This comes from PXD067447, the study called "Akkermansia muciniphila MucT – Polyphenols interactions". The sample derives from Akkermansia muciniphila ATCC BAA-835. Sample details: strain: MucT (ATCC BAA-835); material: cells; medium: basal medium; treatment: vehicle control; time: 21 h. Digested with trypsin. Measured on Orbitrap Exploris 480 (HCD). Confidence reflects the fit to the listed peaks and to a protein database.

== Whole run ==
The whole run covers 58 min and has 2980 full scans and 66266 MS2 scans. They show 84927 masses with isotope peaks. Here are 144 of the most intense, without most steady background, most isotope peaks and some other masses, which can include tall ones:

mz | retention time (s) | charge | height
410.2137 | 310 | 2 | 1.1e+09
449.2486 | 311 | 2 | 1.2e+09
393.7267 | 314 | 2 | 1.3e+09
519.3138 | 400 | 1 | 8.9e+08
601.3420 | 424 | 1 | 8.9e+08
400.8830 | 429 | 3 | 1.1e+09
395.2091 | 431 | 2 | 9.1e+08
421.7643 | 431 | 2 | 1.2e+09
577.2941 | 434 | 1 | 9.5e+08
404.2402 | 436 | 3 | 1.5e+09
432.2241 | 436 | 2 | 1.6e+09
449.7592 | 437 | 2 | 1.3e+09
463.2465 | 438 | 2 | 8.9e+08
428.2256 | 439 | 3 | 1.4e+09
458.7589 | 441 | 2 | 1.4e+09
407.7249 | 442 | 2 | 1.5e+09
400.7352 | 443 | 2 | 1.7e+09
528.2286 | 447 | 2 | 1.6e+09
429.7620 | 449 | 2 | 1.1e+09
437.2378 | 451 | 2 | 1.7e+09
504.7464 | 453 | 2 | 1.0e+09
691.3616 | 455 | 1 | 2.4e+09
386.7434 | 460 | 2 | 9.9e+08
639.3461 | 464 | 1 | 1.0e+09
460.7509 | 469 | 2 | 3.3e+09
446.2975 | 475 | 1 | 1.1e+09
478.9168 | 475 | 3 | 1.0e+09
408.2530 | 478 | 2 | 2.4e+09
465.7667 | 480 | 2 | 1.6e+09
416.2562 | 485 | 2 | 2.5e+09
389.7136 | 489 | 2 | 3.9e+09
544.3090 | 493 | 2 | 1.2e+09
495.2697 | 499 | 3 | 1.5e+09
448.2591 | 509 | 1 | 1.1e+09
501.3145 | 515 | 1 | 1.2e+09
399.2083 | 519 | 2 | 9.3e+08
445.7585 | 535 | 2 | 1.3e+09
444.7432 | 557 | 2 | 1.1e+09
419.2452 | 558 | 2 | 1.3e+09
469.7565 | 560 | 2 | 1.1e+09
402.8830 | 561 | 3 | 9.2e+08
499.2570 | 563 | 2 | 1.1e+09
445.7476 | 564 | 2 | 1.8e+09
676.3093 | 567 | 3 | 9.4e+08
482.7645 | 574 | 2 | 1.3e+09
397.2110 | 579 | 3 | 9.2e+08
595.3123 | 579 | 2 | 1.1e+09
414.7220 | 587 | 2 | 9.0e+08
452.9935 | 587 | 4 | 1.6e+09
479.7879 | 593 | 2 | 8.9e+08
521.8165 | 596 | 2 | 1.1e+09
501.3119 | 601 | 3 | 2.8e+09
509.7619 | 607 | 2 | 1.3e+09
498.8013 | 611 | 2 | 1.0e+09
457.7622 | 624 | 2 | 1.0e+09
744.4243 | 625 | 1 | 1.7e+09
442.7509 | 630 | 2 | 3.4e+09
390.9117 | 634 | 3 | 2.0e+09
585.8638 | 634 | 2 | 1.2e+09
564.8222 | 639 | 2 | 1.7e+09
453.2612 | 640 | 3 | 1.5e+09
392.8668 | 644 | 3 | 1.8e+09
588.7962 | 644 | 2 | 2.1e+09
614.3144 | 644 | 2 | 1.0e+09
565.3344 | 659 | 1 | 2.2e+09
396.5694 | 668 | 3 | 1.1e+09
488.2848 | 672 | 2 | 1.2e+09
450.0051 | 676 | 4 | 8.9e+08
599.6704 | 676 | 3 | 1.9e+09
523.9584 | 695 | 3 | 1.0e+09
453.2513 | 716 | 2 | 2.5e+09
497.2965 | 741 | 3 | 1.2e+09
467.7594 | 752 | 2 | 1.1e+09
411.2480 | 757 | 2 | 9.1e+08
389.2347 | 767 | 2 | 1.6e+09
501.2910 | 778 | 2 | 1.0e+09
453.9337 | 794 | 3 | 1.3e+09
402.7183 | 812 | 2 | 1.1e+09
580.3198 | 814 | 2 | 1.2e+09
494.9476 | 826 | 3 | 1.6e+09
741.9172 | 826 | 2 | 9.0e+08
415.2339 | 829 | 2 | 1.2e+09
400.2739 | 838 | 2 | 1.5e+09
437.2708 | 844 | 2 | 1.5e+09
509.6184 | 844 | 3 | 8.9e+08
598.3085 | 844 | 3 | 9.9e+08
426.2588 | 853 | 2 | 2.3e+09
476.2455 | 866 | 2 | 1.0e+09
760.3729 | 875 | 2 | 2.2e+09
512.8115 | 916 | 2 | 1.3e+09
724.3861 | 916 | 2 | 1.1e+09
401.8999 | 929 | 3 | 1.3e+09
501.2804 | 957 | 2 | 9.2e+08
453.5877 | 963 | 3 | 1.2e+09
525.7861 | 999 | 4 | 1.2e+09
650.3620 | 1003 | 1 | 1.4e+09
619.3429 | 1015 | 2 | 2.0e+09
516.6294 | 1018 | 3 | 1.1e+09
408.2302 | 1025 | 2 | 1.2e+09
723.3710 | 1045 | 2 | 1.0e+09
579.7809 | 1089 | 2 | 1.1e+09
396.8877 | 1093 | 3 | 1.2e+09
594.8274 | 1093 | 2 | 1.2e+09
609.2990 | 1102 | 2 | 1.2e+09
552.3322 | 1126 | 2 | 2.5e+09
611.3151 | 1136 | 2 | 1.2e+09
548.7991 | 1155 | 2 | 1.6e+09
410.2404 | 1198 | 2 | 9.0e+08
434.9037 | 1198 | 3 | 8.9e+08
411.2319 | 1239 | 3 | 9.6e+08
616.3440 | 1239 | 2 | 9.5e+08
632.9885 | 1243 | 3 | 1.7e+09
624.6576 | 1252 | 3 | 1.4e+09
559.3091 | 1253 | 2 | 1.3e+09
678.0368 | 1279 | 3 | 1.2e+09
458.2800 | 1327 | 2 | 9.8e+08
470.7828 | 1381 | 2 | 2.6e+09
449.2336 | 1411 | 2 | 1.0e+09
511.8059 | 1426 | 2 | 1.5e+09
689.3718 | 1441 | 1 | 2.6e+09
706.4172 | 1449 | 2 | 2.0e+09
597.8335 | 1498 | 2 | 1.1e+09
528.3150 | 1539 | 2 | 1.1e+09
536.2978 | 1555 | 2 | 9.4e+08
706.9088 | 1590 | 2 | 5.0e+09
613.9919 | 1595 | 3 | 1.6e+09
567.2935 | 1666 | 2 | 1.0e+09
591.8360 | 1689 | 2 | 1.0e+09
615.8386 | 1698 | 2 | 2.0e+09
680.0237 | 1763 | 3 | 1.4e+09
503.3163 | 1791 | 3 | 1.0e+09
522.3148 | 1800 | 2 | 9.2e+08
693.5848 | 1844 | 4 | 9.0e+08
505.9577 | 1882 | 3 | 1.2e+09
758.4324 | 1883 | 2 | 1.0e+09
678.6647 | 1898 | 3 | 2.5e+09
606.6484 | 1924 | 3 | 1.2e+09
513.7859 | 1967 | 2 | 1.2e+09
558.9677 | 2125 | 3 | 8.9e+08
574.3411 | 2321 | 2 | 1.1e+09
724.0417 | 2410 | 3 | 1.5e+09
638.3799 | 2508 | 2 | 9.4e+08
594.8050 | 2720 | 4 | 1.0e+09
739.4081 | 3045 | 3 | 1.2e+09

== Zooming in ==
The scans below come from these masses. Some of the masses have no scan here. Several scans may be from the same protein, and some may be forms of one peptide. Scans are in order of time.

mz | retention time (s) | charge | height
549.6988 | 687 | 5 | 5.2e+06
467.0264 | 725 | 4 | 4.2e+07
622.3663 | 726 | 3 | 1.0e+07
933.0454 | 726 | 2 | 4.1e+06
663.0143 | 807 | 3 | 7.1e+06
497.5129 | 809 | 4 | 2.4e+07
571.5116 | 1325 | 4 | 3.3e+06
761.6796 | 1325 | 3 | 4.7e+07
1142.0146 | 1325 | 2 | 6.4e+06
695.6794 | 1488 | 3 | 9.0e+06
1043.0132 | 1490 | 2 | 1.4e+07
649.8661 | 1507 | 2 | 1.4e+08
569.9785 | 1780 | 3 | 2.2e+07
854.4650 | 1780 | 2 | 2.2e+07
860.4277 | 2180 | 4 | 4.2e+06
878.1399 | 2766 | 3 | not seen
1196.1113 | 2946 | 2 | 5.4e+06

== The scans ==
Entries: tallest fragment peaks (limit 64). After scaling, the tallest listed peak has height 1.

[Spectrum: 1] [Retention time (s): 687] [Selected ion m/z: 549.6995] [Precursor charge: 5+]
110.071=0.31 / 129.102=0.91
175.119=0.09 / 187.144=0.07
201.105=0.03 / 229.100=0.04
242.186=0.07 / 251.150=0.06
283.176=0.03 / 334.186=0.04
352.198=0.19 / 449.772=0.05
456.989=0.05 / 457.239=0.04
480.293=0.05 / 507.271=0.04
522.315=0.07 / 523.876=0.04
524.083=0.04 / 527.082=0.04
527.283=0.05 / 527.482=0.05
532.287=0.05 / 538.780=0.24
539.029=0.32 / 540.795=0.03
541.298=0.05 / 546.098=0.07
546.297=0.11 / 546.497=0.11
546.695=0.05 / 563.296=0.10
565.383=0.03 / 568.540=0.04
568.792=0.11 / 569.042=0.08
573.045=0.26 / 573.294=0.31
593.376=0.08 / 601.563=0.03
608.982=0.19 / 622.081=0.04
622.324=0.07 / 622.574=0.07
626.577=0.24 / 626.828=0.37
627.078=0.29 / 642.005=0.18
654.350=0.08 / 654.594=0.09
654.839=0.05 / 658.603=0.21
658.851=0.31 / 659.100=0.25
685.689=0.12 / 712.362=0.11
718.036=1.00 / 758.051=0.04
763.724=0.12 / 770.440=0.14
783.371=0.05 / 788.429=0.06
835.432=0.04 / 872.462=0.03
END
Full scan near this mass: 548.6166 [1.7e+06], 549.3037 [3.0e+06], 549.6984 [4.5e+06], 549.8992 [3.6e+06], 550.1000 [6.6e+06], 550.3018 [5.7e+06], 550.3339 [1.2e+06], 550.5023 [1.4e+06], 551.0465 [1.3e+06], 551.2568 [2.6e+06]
ID: LKTLHPMVHGGLLHRRDNEEHVR
Confidence: 0.90
Source protein: Bifunctional purine biosynthesis protein PurH (purH, B2URE6)
Matched peaks: {"imm. H": 110.071, "y1": 175.119, "b2": 242.186, "int TLH-H2O": 334.186, "int TLH": 352.198, "int KTLH": 480.293, "y22^5": 527.082, "y22^5 M+1": 527.283, "y22^5 M+2": 527.482, "p-H2O^5": 546.098, "p-NH3^5": 546.297, "p-NH3^5 M+1": 546.497, "p-NH3^5 M+2": 546.695, "y14^3": 563.296, "a5": 565.383, "b5": 593.376, "y15^3": 608.982, "y16^3": 642.005, "y17^3": 685.689, "y18^3": 718.036, "y19^3": 763.724, "y6": 783.371, "y14-H2O^2": 835.432}

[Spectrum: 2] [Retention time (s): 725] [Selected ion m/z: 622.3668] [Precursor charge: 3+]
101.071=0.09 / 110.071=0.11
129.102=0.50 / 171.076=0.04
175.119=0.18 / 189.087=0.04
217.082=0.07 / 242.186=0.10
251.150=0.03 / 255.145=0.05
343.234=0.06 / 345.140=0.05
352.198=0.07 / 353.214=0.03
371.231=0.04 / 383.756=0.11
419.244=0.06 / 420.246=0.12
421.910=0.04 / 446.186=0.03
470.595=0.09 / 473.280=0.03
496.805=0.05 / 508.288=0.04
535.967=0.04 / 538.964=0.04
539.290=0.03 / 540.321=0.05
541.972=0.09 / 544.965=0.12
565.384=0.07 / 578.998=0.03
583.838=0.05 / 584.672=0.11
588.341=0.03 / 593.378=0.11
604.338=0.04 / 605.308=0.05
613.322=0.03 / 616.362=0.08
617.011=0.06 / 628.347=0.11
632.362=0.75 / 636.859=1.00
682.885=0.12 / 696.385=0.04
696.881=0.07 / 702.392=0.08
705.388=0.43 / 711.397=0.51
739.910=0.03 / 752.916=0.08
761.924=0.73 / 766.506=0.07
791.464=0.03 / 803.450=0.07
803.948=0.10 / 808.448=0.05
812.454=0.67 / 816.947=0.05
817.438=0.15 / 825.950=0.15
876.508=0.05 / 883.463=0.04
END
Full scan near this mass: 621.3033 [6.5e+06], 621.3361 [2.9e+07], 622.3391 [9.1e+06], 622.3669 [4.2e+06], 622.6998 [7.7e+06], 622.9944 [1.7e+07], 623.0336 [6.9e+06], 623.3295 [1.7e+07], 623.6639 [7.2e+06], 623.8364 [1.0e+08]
Against scan 1, the neutral mass is about 879.38 Da lighter. The peaks in common include that scan's b2, b5 and y1.
ID: LKTLHPMVHGGLLHRR
Confidence: 0.99
Source protein: Bifunctional purine biosynthesis protein PurH (purH, B2URE6)
Matched peaks: {"imm. H": 110.071, "y1": 175.119, "b2": 242.186, "int LH": 251.150, "b3": 343.234, "int TLH": 352.198, "y8^2": 473.280, "y13^3": 508.288, "y14^3": 541.972, "a5": 565.384, "y15^3": 584.672, "b5": 593.378, "p-H2O^3": 616.362, "y11-NH3^2": 628.347, "y11^2": 636.859, "y12-NH3^2": 696.881, "y12^2": 705.388, "y13^2": 761.924, "y7-NH3": 791.464, "y14-NH3^2": 803.948, "y14^2": 812.454, "y15^2": 876.508}

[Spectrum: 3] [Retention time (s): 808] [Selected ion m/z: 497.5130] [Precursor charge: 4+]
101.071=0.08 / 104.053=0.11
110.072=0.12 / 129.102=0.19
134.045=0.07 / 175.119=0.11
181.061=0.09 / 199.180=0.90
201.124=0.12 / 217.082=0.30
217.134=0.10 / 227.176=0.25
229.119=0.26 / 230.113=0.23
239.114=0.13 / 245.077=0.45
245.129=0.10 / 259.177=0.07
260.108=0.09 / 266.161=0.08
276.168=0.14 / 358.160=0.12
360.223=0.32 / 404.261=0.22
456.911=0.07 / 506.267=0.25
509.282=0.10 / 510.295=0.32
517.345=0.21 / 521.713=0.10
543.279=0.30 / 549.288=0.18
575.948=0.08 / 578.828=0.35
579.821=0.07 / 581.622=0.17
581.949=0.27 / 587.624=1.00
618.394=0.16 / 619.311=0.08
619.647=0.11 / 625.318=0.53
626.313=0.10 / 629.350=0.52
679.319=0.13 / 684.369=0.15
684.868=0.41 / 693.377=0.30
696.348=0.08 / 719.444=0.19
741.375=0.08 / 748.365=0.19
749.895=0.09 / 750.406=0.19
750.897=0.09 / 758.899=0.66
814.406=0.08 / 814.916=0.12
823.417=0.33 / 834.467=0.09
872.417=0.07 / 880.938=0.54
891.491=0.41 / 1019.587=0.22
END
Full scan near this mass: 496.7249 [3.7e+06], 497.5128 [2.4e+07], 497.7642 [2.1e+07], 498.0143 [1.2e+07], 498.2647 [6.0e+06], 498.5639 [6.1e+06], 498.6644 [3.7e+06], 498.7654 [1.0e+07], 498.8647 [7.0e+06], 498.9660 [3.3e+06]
ID: ILDEMQTHKGDTTLKTR
Confidence: 0.99
Source protein: Bifunctional purine biosynthesis protein PurH (purH, B2URE6)
Matched peaks: {"imm. Q": 101.071, "imm. M": 104.053, "imm. H": 110.072, "y1": 175.119, "a2": 199.180, "int LD-CO": 201.124, "int DT": 217.082, "b2": 227.176, "int LD": 229.119, "int QT": 230.113, "int TH": 239.114, "int DE": 245.077, "y4^2": 259.177, "int MQ": 260.108, "int HK": 266.161, "y2": 276.168, "int LDE": 358.160, "y6^2": 360.223, "y3": 404.261, "y13^3": 506.267, "y9^2": 510.295, "y4": 517.345, "y14^3": 549.288, "y10^2": 578.828, "y15^3": 587.624, "y5": 618.394, "y16^3": 625.318, "y11^2": 629.350, "y12-H2O^2": 684.369, "y12-NH3^2": 684.868, "y12^2": 693.377, "y6": 719.444, "y13-H2O^2": 749.895, "y13^2": 758.899, "y14-H2O^2": 814.406, "y14-NH3^2": 814.916, "y14^2": 823.417, "y7": 834.467, "y15-NH3^2": 872.417, "y15^2": 880.938, "y8": 891.491, "y9": 1019.587}

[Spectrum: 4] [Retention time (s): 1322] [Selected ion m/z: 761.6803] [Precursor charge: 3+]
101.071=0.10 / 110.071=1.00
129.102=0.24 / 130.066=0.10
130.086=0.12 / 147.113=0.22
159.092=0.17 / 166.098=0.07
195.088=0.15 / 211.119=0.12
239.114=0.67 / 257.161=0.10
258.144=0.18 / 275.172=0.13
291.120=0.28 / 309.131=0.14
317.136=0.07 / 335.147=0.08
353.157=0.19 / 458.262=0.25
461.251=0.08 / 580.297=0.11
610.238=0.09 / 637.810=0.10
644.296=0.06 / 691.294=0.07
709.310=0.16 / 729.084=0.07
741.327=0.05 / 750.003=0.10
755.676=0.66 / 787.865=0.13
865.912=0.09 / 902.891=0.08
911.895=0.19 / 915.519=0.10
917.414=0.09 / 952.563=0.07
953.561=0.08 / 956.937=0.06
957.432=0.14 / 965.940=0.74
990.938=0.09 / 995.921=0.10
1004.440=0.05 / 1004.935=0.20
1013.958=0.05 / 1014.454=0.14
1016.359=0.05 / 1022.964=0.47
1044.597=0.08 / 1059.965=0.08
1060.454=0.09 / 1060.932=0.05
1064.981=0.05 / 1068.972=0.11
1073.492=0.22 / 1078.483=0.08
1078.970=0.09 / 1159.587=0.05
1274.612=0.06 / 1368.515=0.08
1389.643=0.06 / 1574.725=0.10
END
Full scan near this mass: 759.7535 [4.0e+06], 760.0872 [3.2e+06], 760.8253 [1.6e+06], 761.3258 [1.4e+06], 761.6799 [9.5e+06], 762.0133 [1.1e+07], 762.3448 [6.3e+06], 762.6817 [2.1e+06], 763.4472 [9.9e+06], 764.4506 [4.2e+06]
ID: HTNPCGVGQDDEDLRNAWQK
Confidence: 0.99
Source protein: Bifunctional purine biosynthesis protein PurH (purH, B2URE6)
Matched peaks: {"imm. Q": 101.071, "imm. H": 110.071, "y1-H2O": 129.102, "y1-NH3": 130.086, "y1": 147.113, "imm. W": 159.092, "a2": 211.119, "b2": 239.114, "y2-H2O": 257.161, "y2-NH3": 258.144, "y2": 275.172, "b3-H2O": 335.147, "b3": 353.157, "y7^2": 458.262, "y3": 461.251, "y9^2": 580.297, "b6": 610.238, "y10^2": 637.810, "y17^3": 644.296, "b7-H2O": 691.294, "b7": 709.310, "p-H2O^3": 755.676, "y13^2": 787.865, "y15^2": 865.912, "b17-H2O^2": 902.891, "b17^2": 911.895, "y7": 915.519, "y16^2": 917.414, "y17-H2O^2": 956.937, "y17-NH3^2": 957.432, "y17^2": 965.940, "b18-H2O^2": 995.921, "b18^2": 1004.935, "y18-H2O^2": 1013.958, "y18-NH3^2": 1014.454, "y18^2": 1022.964, "b19-H2O^2": 1059.965, "b19-NH3^2": 1060.454, "y19-NH3^2": 1064.981, "b19^2": 1068.972, "y19^2": 1073.492, "y9": 1159.587, "y10": 1274.612, "b13": 1368.515, "y11": 1389.643, "y13": 1574.725}

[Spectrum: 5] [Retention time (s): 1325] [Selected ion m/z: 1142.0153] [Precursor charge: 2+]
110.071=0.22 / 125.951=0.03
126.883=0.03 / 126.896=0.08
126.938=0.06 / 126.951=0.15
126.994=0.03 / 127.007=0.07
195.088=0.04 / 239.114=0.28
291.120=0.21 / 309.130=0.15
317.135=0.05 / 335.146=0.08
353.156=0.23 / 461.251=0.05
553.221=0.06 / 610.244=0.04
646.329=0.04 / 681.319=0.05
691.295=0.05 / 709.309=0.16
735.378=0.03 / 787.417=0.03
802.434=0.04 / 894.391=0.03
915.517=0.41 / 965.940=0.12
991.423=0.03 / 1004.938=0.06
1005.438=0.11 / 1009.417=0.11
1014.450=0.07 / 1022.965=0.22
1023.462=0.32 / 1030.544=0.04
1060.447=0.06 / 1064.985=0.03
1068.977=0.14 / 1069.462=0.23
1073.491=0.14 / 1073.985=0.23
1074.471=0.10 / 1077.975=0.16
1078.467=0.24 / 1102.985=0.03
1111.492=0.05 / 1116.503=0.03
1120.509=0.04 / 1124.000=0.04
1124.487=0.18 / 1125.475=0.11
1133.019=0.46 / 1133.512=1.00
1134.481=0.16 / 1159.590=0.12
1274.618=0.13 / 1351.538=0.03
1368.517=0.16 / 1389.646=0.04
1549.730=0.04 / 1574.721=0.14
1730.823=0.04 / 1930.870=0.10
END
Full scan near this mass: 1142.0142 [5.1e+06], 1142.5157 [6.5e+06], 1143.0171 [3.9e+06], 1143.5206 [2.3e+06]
The same neutral mass as scan 4, at another charge and at about the same time. The peaks in common include that scan's y7, y9, y10, y11, y13, y17^2, y18^2 and y19^2.
ID: HTNPCGVGQDDEDLRNAWQK
Confidence: 0.99
Source protein: Bifunctional purine biosynthesis protein PurH (purH, B2URE6)
Matched peaks: {"imm. H": 110.071, "b2": 239.114, "b3-H2O": 335.146, "b3": 353.156, "y3": 461.251, "b5": 553.221, "b6": 610.244, "y5": 646.329, "a7": 681.319, "b7-H2O": 691.295, "b7": 709.309, "y6": 802.434, "b9": 894.391, "y7": 915.517, "y17^2": 965.940, "b18^2": 1004.938, "b18^2 M+1": 1005.438, "b10": 1009.417, "y18-NH3^2": 1014.450, "y18^2": 1022.965, "y18^2 M+1": 1023.462, "y8": 1030.544, "b19-NH3^2": 1060.447, "y19-NH3^2": 1064.985, "b19^2": 1068.977, "y19^2": 1073.491, "y19^2 M+1": 1073.985, "p-H2O^2": 1133.019, "p-NH3^2": 1133.512, "y9": 1159.590, "y10": 1274.618, "b13": 1368.517, "y11": 1389.646, "y13": 1574.721, "y15": 1730.823, "y17": 1930.870}

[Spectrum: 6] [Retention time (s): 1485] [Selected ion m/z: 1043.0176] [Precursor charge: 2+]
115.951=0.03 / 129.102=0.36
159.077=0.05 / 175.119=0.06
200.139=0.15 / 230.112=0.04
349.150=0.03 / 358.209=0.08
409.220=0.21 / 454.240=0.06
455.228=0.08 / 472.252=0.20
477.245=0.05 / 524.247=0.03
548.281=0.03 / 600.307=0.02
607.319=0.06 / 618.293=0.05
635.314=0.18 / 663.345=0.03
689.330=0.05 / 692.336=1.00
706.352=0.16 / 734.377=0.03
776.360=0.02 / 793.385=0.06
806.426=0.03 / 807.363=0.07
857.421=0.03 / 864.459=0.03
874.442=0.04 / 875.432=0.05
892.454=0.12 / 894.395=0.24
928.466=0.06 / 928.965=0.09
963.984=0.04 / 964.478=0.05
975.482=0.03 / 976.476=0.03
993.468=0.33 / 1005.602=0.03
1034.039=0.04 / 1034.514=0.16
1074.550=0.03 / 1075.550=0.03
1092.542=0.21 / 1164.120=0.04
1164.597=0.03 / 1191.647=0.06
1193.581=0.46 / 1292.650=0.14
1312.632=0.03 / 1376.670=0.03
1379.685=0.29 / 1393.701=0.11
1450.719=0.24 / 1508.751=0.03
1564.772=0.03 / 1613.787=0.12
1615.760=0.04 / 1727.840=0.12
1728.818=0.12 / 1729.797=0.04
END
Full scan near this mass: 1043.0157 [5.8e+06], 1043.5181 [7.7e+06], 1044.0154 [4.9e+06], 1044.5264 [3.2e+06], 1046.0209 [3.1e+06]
ID: SAAKNYASVTVVSDPADYAR
Confidence: 0.99
Source protein: Bifunctional purine biosynthesis protein PurH (purH, B2URE6)
Matched peaks: {"b2": 159.077, "y1": 175.119, "int AK": 200.139, "b3": 230.112, "int NYA": 349.150, "b4": 358.209, "y3": 409.220, "b5-H2O": 454.240, "b5-NH3": 455.228, "b5": 472.252, "int AKNY": 477.245, "y4": 524.247, "a6": 607.319, "b6-NH3": 618.293, "b6": 635.314, "b7-NH3": 689.330, "y6": 692.336, "b7": 706.352, "b8-NH3": 776.360, "b8": 793.385, "y7": 807.363, "a9": 864.459, "b9-H2O": 874.442, "b9-NH3": 875.432, "b9": 892.454, "y8": 894.395, "y17^2": 928.466, "y17^2 M+1": 928.965, "y18^2": 963.984, "y18^2 M+1": 964.478, "b10-H2O": 975.482, "b10-NH3": 976.476, "y9": 993.468, "b11-H2O": 1074.550, "b11-NH3": 1075.550, "y10": 1092.542, "b12": 1191.647, "y11": 1193.581, "y12": 1292.650, "b14-NH3": 1376.670, "y13": 1379.685, "b14": 1393.701, "y14": 1450.719, "y15": 1613.787, "y16": 1727.840}

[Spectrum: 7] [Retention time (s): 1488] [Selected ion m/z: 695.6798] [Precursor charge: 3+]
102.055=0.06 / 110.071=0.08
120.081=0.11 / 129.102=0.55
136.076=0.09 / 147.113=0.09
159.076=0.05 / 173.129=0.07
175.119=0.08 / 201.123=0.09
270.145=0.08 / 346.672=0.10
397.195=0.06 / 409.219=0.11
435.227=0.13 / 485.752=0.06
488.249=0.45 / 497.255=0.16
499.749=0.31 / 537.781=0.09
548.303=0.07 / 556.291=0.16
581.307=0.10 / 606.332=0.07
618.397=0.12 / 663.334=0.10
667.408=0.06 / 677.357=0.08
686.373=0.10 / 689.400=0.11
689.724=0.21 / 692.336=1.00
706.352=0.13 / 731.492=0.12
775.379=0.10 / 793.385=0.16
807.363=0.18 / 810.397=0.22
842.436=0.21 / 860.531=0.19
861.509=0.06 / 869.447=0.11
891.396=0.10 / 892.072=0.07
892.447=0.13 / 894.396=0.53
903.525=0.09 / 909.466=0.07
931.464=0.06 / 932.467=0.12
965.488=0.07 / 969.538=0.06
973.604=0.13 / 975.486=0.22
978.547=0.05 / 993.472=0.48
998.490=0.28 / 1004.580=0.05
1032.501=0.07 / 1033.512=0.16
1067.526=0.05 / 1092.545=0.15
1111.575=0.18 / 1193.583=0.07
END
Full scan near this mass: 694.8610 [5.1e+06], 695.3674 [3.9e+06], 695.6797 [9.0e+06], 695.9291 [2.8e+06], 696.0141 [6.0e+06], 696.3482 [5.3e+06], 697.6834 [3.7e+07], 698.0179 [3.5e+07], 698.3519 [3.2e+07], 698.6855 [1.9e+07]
The same neutral mass as scan 6, at another charge and at about the same time. Recurring here: that scan's b9, y1, y3, y6, y7, y8, y9 and y11.
ID: SAAKNYASVTVVSDPADYAR
Confidence: 0.99
Source protein: Bifunctional purine biosynthesis protein PurH (purH, B2URE6)
Matched peaks: {"imm. Y": 136.076, "b2": 159.076, "int VT-CO": 173.129, "y1": 175.119, "int VT": 201.123, "y6^2": 346.672, "b8^2": 397.195, "y3": 409.219, "b10-H2O^2": 488.249, "b10^2": 497.255, "b11-H2O^2": 537.781, "y6": 692.336, "b7": 706.352, "b8-H2O": 775.379, "b8": 793.385, "y7": 807.363, "b9": 892.447, "y8": 894.396, "b10-H2O": 975.486, "y9": 993.472, "y11": 1193.583}
Likely also present: VKYKGTLLDGTVFDDTKGK [z=3] - y1 147.113, y5 548.303, y6 663.334, y7 810.397, y8 909.466

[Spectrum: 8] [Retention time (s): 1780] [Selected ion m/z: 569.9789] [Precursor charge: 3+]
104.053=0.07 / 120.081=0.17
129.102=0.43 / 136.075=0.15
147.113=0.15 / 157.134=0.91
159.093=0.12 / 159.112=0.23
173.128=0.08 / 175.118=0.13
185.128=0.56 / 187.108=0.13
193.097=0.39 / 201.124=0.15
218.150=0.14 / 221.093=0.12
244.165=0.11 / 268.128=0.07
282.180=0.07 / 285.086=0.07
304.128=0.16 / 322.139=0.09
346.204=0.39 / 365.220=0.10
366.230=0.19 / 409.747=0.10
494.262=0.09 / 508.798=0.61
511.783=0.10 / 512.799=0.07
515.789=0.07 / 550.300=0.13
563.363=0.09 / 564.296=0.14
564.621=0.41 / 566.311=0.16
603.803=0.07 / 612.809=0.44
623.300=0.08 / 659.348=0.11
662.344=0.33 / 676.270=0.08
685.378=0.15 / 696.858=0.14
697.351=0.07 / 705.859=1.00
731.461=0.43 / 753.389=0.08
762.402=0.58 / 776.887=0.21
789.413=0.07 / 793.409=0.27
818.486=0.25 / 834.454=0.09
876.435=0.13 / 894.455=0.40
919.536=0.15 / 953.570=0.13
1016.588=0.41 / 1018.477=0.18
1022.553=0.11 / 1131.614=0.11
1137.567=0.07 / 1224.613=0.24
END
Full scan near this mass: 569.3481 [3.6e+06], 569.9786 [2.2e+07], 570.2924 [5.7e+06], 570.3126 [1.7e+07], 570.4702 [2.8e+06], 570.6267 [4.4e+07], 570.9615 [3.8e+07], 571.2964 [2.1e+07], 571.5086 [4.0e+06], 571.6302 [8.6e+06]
ID: ALISVSDKTGLEEFAK
Confidence: 0.99
Source protein: Bifunctional purine biosynthesis protein PurH (purH, B2URE6)
Matched peaks: {"imm. F": 120.081, "y1-H2O": 129.102, "y1": 147.113, "a2": 157.134, "int SV-CO": 159.112, "b2": 185.128, "int SV": 187.108, "y2-NH3": 201.124, "y2": 218.150, "y3": 365.220, "y4": 494.262, "y9^2": 511.783, "p-NH3^3": 564.296, "y11-H2O^2": 603.803, "y11^2": 612.809, "y5": 623.300, "y12^2": 662.344, "y13-H2O^2": 696.858, "y13-NH3^2": 697.351, "y13^2": 705.859, "y14-H2O^2": 753.389, "y14^2": 762.402, "y7": 793.409, "y8": 894.455, "y9": 1022.553, "y11": 1224.613}
Likely also present: GYTAWDPTSPAFIKR [z=3] - y1 175.118, b2 221.093, b3 322.139, y4 563.363, y6 731.461, y7 818.486, y8 919.536, y9 1016.588, y10 1131.614

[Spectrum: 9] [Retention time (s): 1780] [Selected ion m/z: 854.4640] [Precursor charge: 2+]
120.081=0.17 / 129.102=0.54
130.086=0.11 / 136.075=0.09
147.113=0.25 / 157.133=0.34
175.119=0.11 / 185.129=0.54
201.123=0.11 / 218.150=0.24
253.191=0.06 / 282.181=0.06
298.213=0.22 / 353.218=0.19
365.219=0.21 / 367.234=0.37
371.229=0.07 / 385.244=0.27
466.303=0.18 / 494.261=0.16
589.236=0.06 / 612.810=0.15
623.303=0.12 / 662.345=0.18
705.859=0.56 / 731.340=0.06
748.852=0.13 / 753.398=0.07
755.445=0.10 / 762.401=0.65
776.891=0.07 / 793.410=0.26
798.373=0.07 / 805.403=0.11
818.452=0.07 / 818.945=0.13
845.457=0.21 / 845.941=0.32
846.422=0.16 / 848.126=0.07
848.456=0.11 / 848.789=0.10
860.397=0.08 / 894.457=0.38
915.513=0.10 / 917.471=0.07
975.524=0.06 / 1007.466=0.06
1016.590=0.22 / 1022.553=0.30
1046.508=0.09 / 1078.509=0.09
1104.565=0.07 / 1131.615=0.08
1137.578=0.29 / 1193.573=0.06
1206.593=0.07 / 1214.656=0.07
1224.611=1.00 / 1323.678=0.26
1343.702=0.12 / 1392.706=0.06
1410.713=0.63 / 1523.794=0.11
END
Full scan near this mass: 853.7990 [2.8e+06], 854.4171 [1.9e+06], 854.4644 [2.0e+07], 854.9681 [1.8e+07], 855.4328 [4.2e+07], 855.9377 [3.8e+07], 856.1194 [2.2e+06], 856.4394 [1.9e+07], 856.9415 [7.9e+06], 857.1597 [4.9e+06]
The same neutral mass as scan 8, in a different charge state and at about the same time. Recurring here: scan 8's y7, y8, y9, y11, y11^2, y12^2, y13^2 and y14^2.
ID: ALISVSDKTGLEEFAK
Confidence: 0.99
Source protein: Bifunctional purine biosynthesis protein PurH (purH, B2URE6)
Matched peaks: {"imm. F": 120.081, "y1-H2O": 129.102, "y1-NH3": 130.086, "y1": 147.113, "a2": 157.133, "b2": 185.129, "y2-NH3": 201.123, "y2": 218.150, "b3": 298.213, "y3": 365.219, "b4-H2O": 367.234, "b4": 385.244, "b5-H2O": 466.303, "y4": 494.261, "y11^2": 612.810, "y5": 623.303, "y12^2": 662.345, "y13^2": 705.859, "y14-H2O^2": 753.398, "y14^2": 762.401, "y7": 793.410, "y15^2": 818.945, "p-H2O^2": 845.457, "p-NH3^2": 845.941, "y8": 894.457, "b9": 915.513, "y9": 1022.553, "y10": 1137.578, "y11-H2O": 1206.593, "b12": 1214.656, "y11": 1224.611, "y12": 1323.678, "b13": 1343.702, "y13-H2O": 1392.706, "y13": 1410.713, "y14": 1523.794}

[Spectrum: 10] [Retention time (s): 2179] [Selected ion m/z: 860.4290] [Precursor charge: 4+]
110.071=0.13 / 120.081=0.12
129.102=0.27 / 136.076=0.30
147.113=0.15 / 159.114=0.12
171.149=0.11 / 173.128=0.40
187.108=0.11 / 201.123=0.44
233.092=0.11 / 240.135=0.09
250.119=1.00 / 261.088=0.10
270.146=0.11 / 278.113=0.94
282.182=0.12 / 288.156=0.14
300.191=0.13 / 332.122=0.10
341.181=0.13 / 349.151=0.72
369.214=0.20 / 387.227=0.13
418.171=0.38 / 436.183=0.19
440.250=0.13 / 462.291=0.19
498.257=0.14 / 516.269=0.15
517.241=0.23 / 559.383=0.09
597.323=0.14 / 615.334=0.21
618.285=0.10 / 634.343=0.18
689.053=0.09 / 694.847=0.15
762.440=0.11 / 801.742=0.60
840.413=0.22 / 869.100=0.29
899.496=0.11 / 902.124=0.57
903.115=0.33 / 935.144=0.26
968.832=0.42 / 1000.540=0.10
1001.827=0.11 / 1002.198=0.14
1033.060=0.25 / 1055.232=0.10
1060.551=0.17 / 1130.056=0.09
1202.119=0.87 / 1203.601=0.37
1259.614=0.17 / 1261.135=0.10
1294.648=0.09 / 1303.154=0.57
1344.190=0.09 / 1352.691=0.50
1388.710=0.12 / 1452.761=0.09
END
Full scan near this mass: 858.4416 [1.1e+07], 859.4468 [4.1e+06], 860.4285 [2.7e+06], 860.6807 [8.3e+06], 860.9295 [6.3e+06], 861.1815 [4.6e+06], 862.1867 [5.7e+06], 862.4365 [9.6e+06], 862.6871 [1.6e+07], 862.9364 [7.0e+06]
ID: NYASVTVVSDPADYARILDEMQTHKGDTTLK
Confidence: 0.99
Source protein: Bifunctional purine biosynthesis protein PurH (purH, B2URE6)
Matched peaks: {"imm. H": 110.071, "y1-H2O": 129.102, "imm. Y": 136.076, "y1": 147.113, "int SV-CO": 159.114, "int VT-CO": 173.128, "int SV": 187.108, "int VT": 201.123, "a2": 250.119, "b2-NH3": 261.088, "int SVT-H2O": 270.146, "b2": 278.113, "int VTV-H2O": 282.182, "int SVT": 288.156, "int VTV": 300.191, "b3-NH3": 332.122, "b3": 349.151, "int SVTV": 387.227, "b4-H2O": 418.171, "b4": 436.183, "y4": 462.291, "b5-H2O": 517.241, "b6-H2O": 618.285, "y6": 634.343, "y12^2": 694.847, "y7": 762.440, "y21^3": 801.742, "y23^3": 869.100, "y8": 899.496, "y24^3": 902.124, "y25^3": 935.144, "y26^3": 968.832, "y9": 1000.540, "y27^3": 1001.827, "y18^2": 1060.551, "y21^2": 1202.119, "y22^2": 1259.614, "y23^2": 1303.154, "y24^2": 1352.691, "y12": 1388.710}

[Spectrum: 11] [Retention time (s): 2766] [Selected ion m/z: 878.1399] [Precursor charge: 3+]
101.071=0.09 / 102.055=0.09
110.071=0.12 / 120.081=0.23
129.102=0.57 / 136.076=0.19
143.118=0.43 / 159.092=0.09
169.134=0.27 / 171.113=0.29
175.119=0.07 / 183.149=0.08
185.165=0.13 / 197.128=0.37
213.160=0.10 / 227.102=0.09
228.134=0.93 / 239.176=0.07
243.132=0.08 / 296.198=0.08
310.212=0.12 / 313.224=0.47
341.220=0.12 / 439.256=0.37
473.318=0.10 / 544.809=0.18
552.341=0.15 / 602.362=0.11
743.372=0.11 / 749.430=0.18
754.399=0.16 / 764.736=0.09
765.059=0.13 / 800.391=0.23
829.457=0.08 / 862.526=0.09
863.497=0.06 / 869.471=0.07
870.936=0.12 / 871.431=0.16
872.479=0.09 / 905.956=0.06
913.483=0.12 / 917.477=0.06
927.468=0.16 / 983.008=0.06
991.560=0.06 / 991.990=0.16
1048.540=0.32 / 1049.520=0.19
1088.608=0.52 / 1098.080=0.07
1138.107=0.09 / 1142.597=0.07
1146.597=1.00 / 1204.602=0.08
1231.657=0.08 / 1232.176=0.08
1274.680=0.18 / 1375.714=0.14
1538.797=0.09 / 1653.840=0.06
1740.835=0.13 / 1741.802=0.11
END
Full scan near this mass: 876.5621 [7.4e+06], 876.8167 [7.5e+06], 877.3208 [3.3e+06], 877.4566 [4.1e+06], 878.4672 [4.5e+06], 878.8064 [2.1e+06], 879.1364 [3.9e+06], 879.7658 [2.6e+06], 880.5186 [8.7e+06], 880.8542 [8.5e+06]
ID: GLGLPVIEISDYTGEPELFEGRLK
Confidence: 0.99
Source protein: Bifunctional purine biosynthesis protein PurH (purH, B2URE6)
Matched peaks: {"imm. E": 102.055, "imm. F": 120.081, "y1-H2O": 129.102, "imm. Y": 136.076, "a2": 143.118, "int PV-CO": 169.134, "b2": 171.113, "int VI-CO": 185.165, "int PV": 197.128, "int VI": 213.160, "int EP": 227.102, "b3": 228.134, "int IE": 243.132, "int LPV": 310.212, "a4": 313.224, "b4": 341.220, "int PVIE": 439.256, "y4": 473.318, "y9^2": 544.809, "int PVIEI": 552.341, "y5": 602.362, "y6": 749.430, "y7": 862.526, "y15^2": 870.936, "y15^2 M+1": 871.431, "y16^2": 927.468, "y8": 991.560, "y17^2": 991.990, "y18^2": 1048.540, "y9": 1088.608, "y19^2": 1098.080, "y20^2": 1146.597, "y22^2": 1231.657, "y11": 1274.680, "y12": 1375.714, "y13": 1538.797, "y14": 1653.840, "y15": 1740.835}

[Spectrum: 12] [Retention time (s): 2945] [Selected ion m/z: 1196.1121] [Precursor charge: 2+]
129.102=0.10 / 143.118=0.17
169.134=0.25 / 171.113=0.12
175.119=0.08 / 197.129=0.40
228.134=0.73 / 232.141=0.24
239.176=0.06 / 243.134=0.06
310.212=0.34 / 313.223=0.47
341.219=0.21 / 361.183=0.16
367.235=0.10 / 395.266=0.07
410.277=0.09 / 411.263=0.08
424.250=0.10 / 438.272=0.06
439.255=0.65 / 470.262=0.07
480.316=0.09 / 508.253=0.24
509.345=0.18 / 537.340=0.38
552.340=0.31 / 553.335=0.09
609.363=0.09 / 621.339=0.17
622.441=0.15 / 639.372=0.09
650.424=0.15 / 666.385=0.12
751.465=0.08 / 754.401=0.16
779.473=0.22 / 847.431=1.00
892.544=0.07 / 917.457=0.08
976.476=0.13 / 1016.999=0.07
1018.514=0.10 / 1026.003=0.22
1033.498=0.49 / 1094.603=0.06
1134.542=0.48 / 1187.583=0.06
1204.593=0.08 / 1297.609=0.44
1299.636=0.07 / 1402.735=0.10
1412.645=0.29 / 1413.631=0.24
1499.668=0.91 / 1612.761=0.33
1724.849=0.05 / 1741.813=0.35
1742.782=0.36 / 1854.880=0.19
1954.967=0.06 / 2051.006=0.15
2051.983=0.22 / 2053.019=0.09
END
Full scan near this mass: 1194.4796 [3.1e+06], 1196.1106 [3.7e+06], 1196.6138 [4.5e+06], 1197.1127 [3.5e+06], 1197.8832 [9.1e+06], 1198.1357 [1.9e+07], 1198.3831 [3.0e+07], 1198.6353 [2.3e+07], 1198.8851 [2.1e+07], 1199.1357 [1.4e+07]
Relative to scan 11, this peptide measures about 241.19 Da lighter. The peaks in common include that scan's b2, b3 and b4. Moved by the same mass: scan 11's y5 to 361.183 (y3 here), y6 to 508.253 (y4 here), y7 to 621.339 (y5 here), y9 to 847.431 (y7 here), y11 to 1033.498 (y9 here).
ID: GLGLPVIEISDYTGEPELFEGR
Confidence: 0.99
Source protein: Bifunctional purine biosynthesis protein PurH (purH, B2URE6)
Matched peaks: {"a2": 143.118, "int PV-CO": 169.134, "b2": 171.113, "y1": 175.119, "int PV": 197.129, "b3": 228.134, "y2": 232.141, "int IE": 243.134, "int LPV": 310.212, "a4": 313.223, "b4": 341.219, "y3": 361.183, "int GLPV": 367.235, "a5": 410.277, "b5": 438.272, "int PVIE": 439.255, "y4": 508.253, "a6": 509.345, "b6": 537.340, "int PVIEI": 552.340, "y5": 621.339, "int PVIEIS": 639.372, "b7": 650.424, "b8": 779.473, "y7": 847.431, "b9": 892.544, "y8": 976.476, "y18-H2O^2": 1016.999, "y18^2": 1026.003, "y9": 1033.498, "b11": 1094.603, "y10": 1134.542, "y11": 1297.609, "y12": 1412.645, "y13": 1499.668, "y14": 1612.761, "y16": 1854.880, "y18": 2051.006}

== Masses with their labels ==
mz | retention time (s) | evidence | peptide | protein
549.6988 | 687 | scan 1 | LKTLHPMVHGGLLHRRDNEEHVR | purH
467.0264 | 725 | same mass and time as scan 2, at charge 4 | LKTLHPMVHGGLLHRR | purH
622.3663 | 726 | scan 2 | LKTLHPMVHGGLLHRR | purH
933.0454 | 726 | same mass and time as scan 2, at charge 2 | LKTLHPMVHGGLLHRR | purH
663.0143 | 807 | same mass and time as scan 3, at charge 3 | ILDEMQTHKGDTTLKTR | purH
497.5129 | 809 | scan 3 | ILDEMQTHKGDTTLKTR | purH
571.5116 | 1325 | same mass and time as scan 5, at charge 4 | HTNPCGVGQDDEDLRNAWQK | purH
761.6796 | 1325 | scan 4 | HTNPCGVGQDDEDLRNAWQK | purH
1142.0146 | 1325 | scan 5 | HTNPCGVGQDDEDLRNAWQK | purH
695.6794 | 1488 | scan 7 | SAAKNYASVTVVSDPADYAR | purH
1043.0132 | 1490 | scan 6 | SAAKNYASVTVVSDPADYAR | purH
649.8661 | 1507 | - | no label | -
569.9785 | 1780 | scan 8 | ALISVSDKTGLEEFAK | purH
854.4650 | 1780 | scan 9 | ALISVSDKTGLEEFAK | purH
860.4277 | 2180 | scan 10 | NYASVTVVSDPADYARILDEMQTHKGDTTLK | purH
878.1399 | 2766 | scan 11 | GLGLPVIEISDYTGEPELFEGRLK | purH
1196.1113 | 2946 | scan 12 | GLGLPVIEISDYTGEPELFEGR | purH

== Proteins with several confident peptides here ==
- Scans 1, 2, 3, 4, 5, 6, 7, 8, 9, 10, 11 and 12: 9 peptides of Bifunctional purine biosynthesis protein PurH (purH, B2URE6). These scans cover residues 6-21, 42-86, 134-170 and 270-289 of its 515 residues.